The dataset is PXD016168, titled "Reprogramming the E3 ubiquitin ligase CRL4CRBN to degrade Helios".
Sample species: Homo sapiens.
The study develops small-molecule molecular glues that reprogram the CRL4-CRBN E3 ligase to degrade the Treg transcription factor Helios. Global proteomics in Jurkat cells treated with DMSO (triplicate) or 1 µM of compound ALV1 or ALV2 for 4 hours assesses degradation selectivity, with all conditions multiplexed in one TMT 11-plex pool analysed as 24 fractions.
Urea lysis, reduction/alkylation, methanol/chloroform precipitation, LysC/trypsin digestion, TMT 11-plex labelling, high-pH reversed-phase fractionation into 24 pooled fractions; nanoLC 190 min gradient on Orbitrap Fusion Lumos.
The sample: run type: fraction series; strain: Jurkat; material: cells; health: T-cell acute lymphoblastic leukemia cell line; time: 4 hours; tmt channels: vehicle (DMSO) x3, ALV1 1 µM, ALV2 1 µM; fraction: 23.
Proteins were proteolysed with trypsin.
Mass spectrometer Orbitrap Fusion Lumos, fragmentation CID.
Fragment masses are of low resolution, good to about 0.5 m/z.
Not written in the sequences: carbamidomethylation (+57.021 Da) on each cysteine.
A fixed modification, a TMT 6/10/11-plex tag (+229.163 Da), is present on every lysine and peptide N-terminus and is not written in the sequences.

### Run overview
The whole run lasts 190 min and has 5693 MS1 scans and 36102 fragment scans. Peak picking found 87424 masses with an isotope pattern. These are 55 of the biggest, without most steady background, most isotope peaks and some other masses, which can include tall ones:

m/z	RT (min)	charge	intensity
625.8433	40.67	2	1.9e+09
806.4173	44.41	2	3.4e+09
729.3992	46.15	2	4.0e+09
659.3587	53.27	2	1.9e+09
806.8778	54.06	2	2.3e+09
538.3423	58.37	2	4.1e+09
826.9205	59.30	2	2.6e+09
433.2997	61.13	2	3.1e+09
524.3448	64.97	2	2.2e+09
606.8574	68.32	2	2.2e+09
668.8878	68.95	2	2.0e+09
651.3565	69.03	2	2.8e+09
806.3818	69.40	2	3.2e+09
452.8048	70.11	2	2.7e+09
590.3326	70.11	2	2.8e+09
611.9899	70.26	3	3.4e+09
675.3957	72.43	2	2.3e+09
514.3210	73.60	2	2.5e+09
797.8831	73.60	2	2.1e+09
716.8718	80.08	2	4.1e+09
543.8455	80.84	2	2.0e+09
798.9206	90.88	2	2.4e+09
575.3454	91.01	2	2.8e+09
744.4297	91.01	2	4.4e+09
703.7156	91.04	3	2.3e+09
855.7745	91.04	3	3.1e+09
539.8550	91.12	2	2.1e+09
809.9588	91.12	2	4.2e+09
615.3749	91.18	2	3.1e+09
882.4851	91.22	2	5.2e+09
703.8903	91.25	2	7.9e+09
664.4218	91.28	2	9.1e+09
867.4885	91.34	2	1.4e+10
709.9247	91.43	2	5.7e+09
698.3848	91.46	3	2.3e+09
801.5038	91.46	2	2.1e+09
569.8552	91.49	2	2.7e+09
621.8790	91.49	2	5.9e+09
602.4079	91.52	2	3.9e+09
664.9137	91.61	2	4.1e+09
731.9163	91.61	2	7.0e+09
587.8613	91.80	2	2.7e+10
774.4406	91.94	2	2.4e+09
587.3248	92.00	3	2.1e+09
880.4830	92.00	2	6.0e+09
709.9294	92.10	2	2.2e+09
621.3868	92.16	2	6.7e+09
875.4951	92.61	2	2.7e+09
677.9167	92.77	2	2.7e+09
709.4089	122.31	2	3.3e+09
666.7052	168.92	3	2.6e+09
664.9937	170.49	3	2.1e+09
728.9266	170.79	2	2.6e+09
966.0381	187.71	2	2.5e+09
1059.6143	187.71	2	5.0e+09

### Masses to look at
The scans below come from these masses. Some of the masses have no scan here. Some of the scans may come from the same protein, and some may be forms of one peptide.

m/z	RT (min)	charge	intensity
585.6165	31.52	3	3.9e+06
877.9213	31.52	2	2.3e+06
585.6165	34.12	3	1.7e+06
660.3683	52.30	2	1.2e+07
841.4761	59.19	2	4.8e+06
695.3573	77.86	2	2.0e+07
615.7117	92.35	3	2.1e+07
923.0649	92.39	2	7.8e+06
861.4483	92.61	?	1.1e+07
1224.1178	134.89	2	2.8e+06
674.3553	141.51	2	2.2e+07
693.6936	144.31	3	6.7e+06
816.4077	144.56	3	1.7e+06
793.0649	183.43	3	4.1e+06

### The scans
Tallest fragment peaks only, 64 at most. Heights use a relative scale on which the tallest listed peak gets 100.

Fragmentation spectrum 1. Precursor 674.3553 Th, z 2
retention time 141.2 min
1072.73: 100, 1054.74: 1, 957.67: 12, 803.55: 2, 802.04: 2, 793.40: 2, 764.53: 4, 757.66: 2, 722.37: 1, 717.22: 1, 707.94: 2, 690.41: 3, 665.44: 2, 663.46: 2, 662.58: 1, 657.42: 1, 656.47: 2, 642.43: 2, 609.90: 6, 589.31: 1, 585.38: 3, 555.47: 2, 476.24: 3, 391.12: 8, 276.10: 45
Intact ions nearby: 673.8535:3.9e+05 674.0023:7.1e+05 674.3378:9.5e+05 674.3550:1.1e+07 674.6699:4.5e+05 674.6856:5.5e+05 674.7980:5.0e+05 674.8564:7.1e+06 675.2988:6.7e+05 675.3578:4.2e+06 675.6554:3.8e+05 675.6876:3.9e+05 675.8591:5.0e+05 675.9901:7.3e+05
Candidate: VLISDSLDPC
Est. probability: 0.99
Other candidates: n/a
Source protein: D-3-phosphoglycerate dehydrogenase (PHGDH, O43175)
Marked peaks: 276.10: y2, 391.12: y3, 555.47: b3, 642.43: b4, 665.44: precursor-H2O 2+, 957.67: b7, 1072.73: b8

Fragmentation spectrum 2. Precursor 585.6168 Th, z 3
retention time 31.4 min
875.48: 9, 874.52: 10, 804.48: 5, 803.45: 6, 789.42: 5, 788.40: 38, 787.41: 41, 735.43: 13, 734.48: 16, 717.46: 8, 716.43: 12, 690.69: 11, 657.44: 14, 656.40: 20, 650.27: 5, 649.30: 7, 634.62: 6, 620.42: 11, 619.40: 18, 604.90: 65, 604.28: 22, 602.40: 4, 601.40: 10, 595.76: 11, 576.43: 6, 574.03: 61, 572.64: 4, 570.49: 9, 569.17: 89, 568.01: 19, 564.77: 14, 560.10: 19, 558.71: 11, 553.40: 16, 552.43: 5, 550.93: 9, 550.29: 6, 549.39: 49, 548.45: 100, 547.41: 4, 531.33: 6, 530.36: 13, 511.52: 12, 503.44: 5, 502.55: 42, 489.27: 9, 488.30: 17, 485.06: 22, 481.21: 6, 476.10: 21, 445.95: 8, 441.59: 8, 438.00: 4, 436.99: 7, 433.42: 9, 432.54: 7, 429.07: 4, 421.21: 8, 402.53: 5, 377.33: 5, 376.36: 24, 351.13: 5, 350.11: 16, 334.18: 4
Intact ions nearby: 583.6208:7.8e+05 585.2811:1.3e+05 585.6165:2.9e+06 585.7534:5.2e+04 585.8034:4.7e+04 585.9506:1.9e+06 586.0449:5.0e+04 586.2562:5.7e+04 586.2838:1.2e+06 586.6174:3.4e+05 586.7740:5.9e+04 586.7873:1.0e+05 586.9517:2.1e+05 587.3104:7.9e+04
Candidate: EEPAMSM[Oxidation]DAN[Deamidated]GK
Est. probability: 0.90
Other candidates: EEPAM[Oxidation]SMDAN[Deamidated]GK (0.05)
Positional isomers that this scan does not fully resolve.
Source protein: Coatomer subunit beta' (COPB2, P35606)
Marked peaks, taking the likeliest candidate: 376.36: y1, 377.33: y1 iso1, 433.42: y2, 485.06: y7 2+, 488.30: b2, 502.55: b7-H2O 2+, 511.52: b7 2+, 530.36: y3-H2O, 548.45: y3, 549.39: y3 iso1, 569.17: b8 2+, 601.40: y4-H2O, 604.28: b9 2+, 619.40: y4, 656.40: b4, 716.43: y5-H2O, 734.48: y5, 787.41: b5, 874.52: b6

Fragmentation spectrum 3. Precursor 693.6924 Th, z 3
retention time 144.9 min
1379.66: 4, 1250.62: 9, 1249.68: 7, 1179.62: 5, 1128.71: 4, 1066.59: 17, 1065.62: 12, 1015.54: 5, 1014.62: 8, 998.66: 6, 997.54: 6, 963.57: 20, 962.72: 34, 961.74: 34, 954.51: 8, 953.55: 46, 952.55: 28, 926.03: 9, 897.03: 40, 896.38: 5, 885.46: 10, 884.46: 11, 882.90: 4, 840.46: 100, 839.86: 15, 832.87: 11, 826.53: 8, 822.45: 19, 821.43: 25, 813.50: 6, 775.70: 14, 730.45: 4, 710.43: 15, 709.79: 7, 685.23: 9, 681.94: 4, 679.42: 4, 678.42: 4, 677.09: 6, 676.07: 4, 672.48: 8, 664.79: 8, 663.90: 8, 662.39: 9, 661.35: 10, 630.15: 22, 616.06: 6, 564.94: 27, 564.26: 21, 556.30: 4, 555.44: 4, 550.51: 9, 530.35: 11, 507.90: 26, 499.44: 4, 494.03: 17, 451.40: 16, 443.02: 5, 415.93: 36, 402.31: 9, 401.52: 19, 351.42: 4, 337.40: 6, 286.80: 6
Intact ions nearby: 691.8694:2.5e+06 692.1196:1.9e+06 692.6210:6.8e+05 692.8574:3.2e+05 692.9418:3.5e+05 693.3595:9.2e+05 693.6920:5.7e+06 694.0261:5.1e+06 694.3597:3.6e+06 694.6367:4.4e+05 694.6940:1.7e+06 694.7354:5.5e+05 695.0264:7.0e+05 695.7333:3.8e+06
Candidate: GEREEAILMCMEIIR
Est. probability: 0.99
Other candidates: n/a
Source protein: General transcription factor 3C polypeptide 3 (GTF3C3, Q9Y5Q9)
Marked peaks: 286.80: b3 2+, 351.42: b4 2+, 415.93: b5 2+, 451.40: b6 2+, 507.90: b7 2+, 530.35: y4, 564.26: b8 2+, 630.15: b9 2+, 661.35: y5, 709.79: b10 2+, 775.70: b11 2+, 813.50: b5-NH3, 821.43: y6, 832.87: y13 2+, 839.86: b12 2+, 884.46: b6-NH3, 952.55: y7, 997.54: b7-NH3, 1014.62: b7, 1015.54: b7 iso1, 1065.62: y8, 1249.68: y10

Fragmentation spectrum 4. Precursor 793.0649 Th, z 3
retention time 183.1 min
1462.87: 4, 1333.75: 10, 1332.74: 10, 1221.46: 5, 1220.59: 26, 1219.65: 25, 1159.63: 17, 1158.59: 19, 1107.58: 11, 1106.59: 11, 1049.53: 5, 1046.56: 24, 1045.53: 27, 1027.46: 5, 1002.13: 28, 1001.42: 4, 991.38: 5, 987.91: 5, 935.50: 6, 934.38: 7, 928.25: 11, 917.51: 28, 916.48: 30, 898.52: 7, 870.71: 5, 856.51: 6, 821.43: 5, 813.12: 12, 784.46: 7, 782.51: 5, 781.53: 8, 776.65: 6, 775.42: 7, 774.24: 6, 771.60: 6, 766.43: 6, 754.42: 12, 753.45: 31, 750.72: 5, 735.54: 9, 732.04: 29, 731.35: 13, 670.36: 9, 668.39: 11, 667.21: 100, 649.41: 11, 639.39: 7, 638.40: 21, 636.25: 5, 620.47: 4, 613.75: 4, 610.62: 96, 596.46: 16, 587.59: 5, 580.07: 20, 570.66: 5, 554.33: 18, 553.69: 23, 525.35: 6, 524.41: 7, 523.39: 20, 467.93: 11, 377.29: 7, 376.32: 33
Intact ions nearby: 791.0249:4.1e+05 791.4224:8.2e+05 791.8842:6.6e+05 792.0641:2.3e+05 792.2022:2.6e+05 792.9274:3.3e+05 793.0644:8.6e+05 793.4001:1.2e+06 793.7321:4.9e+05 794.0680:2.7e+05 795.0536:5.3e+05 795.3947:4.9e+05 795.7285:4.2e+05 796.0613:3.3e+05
Candidate: CYNPGLDGIIEYDDFK
Est. probability: 0.99
Other candidates: n/a
Source protein: Nuclear factor NF-kappa-B p100 subunit (NFKB2, Q00653)
Marked peaks: 376.32: y1, 467.93: b6 2+, 523.39: y2, 524.41: y2 iso1, 553.69: b8 2+, 580.07: y7 2+, 610.62: b9 2+, 620.47: y3-H2O, 636.25: y8 2+, 638.40: y3, 649.41: b3-H2O, 667.21: b10 2+ or b3, 731.35: b11 2+, 753.45: y4, 754.42: y4 iso1, 813.12: b12 2+, 821.43: b5, 898.52: y5-H2O, 916.48: y5, 928.25: b14 2+, 934.38: b6, 1001.42: b15 2+, 1027.46: y6-H2O, 1045.53: y6, 1049.53: b7, 1106.59: b8, 1158.59: y7, 1159.63: y7 iso1, 1219.65: b9, 1332.74: b10, 1333.75: b10 iso1

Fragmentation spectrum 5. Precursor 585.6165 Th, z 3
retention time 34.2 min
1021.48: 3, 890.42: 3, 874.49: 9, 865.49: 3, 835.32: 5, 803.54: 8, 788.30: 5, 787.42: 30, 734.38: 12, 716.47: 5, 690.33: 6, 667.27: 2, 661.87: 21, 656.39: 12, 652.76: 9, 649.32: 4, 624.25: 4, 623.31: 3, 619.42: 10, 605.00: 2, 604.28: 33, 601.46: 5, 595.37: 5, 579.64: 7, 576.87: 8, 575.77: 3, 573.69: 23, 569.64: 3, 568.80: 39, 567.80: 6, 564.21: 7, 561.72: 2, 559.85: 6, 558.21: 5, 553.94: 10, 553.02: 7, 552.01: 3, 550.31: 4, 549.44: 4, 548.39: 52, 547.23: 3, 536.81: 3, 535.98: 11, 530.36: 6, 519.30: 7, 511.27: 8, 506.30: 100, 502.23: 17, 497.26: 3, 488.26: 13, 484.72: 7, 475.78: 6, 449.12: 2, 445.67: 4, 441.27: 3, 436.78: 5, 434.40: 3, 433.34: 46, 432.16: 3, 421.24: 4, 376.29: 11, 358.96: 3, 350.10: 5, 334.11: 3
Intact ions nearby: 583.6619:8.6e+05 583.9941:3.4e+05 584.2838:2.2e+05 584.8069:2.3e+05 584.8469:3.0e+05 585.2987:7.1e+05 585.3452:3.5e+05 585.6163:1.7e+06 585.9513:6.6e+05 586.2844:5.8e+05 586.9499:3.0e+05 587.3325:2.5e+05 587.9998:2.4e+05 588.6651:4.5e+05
Same precursor as scan 2, but 3 min later. The peaks in common include scan 2's b8 2+, b9 2+, y1, y2, y3, y4, y5 and y7 2+.
Candidate: EEPAMSM[Oxidation]DAN[Deamidated]GK
Est. probability: 0.75
Other candidates: EEPAM[Oxidation]SMDAN[Deamidated]GK (0.25)
Positional isomers that this scan does not fully resolve.
Source protein: Coatomer subunit beta' (COPB2, P35606)
Marked peaks, taking the likeliest candidate: 376.29: y1, 433.34: y2, 434.40: y2 iso1, 441.27: y6 2+, 484.72: y7 2+, 488.26: b2, 502.23: b7-H2O 2+, 511.27: b7 2+, 530.36: y3-H2O, 548.39: y3, 549.44: y3 iso1, 550.31: y8 2+, 568.80: b8 2+, 604.28: b9 2+, 619.42: y4, 652.76: b10-H2O 2+, 656.39: b4, 661.87: b10 2+, 734.38: y5, 787.42: b5, 788.30: b5 iso1, 874.49: b6, 1021.48: b7

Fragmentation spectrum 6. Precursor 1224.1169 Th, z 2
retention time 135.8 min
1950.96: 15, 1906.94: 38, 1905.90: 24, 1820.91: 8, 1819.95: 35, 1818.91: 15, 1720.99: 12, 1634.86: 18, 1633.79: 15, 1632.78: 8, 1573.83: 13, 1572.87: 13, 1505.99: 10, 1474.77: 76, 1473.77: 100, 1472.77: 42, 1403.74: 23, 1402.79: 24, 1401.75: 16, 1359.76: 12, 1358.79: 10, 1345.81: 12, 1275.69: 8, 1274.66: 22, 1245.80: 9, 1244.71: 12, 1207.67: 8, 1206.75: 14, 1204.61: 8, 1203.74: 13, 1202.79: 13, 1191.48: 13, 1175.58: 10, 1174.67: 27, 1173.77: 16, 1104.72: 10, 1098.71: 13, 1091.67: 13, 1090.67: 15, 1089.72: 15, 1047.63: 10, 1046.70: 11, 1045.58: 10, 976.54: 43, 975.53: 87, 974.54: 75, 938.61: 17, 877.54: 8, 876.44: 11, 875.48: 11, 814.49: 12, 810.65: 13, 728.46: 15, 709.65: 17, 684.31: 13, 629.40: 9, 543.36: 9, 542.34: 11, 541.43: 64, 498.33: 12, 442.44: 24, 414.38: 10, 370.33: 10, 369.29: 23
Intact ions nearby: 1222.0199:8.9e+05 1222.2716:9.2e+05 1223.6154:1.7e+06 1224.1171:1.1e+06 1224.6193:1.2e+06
Candidate: ALQSGQ[Deamidated]CAGAALDVFTEEPPR
Est. probability: 0.85
Other candidates: n/a
Source protein: D-3-phosphoglycerate dehydrogenase (PHGDH, O43175)
Marked peaks: 369.29: y3, 414.38: b2, 498.33: y4, 629.40: b4, 728.46: y6, 875.48: y7, 974.54: y8, 975.53: b7, 976.54: b7 iso1, 1046.70: b8, 1089.72: y9, 1174.67: b10, 1175.58: b10 iso1, 1202.79: y10, 1358.79: b12, 1401.75: y13, 1472.77: y14, 1473.77: b13, 1474.77: b13 iso1, 1572.87: b14, 1573.83: b14 iso1, 1632.78: y15, 1818.91: y17, 1905.90: y18

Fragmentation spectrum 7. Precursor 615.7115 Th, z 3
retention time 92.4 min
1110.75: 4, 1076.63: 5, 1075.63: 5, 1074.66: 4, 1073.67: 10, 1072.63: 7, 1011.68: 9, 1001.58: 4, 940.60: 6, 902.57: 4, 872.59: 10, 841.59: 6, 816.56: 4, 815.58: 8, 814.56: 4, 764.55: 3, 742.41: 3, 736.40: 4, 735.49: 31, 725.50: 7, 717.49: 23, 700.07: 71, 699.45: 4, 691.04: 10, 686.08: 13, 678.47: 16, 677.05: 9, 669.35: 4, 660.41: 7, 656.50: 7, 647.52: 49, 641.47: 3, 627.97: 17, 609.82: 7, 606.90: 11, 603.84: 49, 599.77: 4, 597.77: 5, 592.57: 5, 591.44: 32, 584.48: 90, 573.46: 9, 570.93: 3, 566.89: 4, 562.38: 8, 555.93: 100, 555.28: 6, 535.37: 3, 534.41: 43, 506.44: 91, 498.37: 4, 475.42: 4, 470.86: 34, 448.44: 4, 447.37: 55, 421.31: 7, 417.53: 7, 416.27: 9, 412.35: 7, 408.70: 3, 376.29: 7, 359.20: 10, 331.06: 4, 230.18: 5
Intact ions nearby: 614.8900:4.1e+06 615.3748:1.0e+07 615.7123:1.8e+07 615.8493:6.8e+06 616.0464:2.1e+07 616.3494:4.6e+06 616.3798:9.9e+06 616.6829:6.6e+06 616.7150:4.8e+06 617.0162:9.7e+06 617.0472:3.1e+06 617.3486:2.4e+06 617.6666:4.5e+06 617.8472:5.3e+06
Candidate: VSYRVDKYK
Est. probability: 0.85
Other candidates: n/a
Source protein: Titin (TTN, Q8WZ42)
Marked peaks: 359.20: y1-NH3 or b4-H2O 2+, 376.29: y1, 416.27: b2, 475.42: b6 2+, 506.44: y4 2+ or y8 3+, 555.93: y5 2+, 717.49: b4-H2O, 735.49: b4 or b8 2+, 1011.68: y4, 1110.75: y5

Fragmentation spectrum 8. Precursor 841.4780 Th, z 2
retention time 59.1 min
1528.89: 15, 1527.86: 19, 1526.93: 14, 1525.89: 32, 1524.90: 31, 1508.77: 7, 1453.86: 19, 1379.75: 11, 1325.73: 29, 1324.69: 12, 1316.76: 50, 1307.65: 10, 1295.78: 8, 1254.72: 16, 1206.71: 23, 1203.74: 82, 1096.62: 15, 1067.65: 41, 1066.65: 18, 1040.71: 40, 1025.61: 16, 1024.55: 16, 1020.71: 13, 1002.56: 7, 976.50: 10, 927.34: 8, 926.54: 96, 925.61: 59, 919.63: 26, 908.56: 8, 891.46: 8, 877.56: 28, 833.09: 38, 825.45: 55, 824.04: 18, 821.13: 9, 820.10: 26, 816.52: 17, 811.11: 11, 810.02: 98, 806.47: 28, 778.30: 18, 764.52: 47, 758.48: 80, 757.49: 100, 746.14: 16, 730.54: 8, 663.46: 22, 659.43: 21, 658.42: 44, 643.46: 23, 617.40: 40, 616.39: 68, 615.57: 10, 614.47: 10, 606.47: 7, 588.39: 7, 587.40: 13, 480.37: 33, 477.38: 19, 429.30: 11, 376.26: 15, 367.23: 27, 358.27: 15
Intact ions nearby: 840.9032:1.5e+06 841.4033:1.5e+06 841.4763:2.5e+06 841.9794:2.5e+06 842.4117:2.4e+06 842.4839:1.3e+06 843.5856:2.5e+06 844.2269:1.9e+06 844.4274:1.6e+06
Candidate: QAGTAVPPDVQTLR
Est. probability: 0.90
Other candidates: n/a
Source protein: Coiled-coil domain-containing protein 22 (CCDC22, O60826)
Marked peaks: 358.27: b1, 429.30: b2, 587.40: b4, 616.39: y5, 658.42: b5, 659.43: b5 iso1, 757.49: b6, 908.56: y8-NH3, 925.61: y8, 1024.55: y9, 1066.65: b9, 1307.65: y13-NH3, 1324.69: y13

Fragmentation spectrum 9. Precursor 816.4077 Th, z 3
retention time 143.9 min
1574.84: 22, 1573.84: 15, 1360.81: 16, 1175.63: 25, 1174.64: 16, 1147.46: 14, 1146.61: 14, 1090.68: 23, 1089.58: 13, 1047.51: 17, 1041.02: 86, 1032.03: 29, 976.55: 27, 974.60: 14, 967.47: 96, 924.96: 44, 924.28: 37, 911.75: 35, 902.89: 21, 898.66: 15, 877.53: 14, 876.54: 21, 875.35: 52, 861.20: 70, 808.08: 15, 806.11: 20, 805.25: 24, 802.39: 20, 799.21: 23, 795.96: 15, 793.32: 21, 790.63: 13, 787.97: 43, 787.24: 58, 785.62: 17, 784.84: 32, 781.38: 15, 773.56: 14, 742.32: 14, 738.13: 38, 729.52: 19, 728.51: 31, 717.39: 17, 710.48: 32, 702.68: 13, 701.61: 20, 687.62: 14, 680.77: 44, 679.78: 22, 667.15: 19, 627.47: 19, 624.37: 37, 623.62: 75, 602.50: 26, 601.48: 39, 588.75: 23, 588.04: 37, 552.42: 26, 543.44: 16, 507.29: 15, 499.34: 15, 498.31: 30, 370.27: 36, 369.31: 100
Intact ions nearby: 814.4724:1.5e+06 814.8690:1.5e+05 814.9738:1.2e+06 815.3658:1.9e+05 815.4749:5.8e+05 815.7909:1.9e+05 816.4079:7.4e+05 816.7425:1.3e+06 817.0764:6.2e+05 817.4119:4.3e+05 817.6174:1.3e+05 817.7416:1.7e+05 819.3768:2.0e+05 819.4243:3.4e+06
The same neutral mass as scan 6, at another charge, but 8 min later. A modification may sit on another residue here, which would move the fragments between the two sites. Shared peaks include that scan's b10, y3, y4, y6, y7, y8 and y9.
Candidate: ALQ[Deamidated]SGQCAGAALDVFTEEPPR
Est. probability: 0.80
Other candidates: ALQSGQ[Deamidated]CAGAALDVFTEEPPR (0.10)
Positional isomers that this scan does not fully resolve.
Source protein: D-3-phosphoglycerate dehydrogenase (PHGDH, O43175)
Marked peaks, taking the likeliest candidate: 369.31: y3, 370.27: y3 iso1, 498.31: y4, 543.44: b3, 588.04: b10 2+, 623.62: b11 2+, 627.47: y5, 679.78: b12 2+, 687.62: b5, 701.61: y13 2+, 728.51: y6, 729.52: y6 iso1, 787.24: b14 2+, 808.08: y15-H2O 2+, 875.35: y7, 876.54: y7 iso1, 974.60: y8, 1089.58: y9, 1174.64: b10

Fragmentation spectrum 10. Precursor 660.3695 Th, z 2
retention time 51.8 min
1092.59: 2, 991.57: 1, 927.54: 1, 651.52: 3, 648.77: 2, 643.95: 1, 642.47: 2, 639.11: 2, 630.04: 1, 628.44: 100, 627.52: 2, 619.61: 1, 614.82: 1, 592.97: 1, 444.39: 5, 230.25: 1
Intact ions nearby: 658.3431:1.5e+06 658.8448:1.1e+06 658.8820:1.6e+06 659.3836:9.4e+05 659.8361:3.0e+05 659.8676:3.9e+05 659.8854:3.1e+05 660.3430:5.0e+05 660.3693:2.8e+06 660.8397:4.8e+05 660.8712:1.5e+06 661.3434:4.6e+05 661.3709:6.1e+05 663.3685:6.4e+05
Candidate: VAM[Oxidation]NILNSGR
Est. probability: 0.60
Other candidates: n/a
Source protein: Complex I assembly factor ACAD9, mitochondrial (ACAD9, Q9H845), if the peptide is right
Marked peaks: 444.39: b6 2+, 651.52: precursor-H2O 2+

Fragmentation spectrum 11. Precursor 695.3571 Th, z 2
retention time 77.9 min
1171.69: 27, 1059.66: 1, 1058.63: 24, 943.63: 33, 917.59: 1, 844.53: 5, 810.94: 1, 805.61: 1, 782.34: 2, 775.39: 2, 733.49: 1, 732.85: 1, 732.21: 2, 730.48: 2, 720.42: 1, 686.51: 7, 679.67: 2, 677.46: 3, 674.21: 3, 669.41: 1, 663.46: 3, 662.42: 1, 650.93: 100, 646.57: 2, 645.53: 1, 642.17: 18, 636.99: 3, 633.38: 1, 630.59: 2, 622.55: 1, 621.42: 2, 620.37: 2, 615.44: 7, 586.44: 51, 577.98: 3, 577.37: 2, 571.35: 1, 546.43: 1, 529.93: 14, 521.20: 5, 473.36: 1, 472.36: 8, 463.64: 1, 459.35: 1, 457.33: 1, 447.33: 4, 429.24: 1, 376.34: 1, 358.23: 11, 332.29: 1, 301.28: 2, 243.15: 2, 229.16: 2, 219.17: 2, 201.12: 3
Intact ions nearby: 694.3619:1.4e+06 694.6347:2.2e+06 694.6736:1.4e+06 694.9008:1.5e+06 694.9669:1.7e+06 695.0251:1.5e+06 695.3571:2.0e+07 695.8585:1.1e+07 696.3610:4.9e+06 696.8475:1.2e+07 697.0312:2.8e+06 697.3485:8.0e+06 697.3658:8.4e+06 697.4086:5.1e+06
Candidate: AGTGVDNVDLEA
Est. probability: 0.99
Other candidates: n/a
Source protein: D-3-phosphoglycerate dehydrogenase (PHGDH, O43175)
Marked peaks: 201.12: y2-H2O, 219.17: y2, 332.29: y3, 358.23: b2, 447.33: y4, 615.44: b5, 686.51: precursor-H2O 2+, 730.48: b6, 775.39: y7, 844.53: b7, 943.63: b8, 1058.63: b9, 1059.66: b9 iso1, 1171.69: b10

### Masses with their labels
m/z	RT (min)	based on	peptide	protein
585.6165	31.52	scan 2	EEPAMSM[Oxidation]DAN[Deamidated]GK (site uncertain)	COPB2
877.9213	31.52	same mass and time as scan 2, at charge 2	EEPAMSM[Oxidation]DAN[Deamidated]GK (site uncertain)	COPB2
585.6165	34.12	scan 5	EEPAMSM[Oxidation]DAN[Deamidated]GK (site uncertain)	COPB2
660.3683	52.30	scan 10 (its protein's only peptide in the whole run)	VAM[Oxidation]NILNSGR (uncertain)	ACAD9, if the peptide is right (rests on one peptide)
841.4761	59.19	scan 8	QAGTAVPPDVQTLR	CCDC22
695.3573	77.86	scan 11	AGTGVDNVDLEA	PHGDH
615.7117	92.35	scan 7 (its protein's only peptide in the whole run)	VSYRVDKYK	TTN (rests on one peptide)
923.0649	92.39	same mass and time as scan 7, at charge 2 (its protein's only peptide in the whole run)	VSYRVDKYK	TTN (rests on one peptide)
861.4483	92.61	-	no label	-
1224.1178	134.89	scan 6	ALQSGQ[Deamidated]CAGAALDVFTEEPPR	PHGDH
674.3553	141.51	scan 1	VLISDSLDPC	PHGDH
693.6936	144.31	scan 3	GEREEAILMCMEIIR	GTF3C3
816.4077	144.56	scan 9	ALQ[Deamidated]SGQCAGAALDVFTEEPPR (site uncertain)	PHGDH
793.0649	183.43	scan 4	CYNPGLDGIIEYDDFK	NFKB2

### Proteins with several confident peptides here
- Scans 1, 6, 9 and 11: 3 peptides of D-3-phosphoglycerate dehydrogenase (PHGDH, O43175). These scans cover residues 9-18, 76-87 and 248-268 of its 533 residues.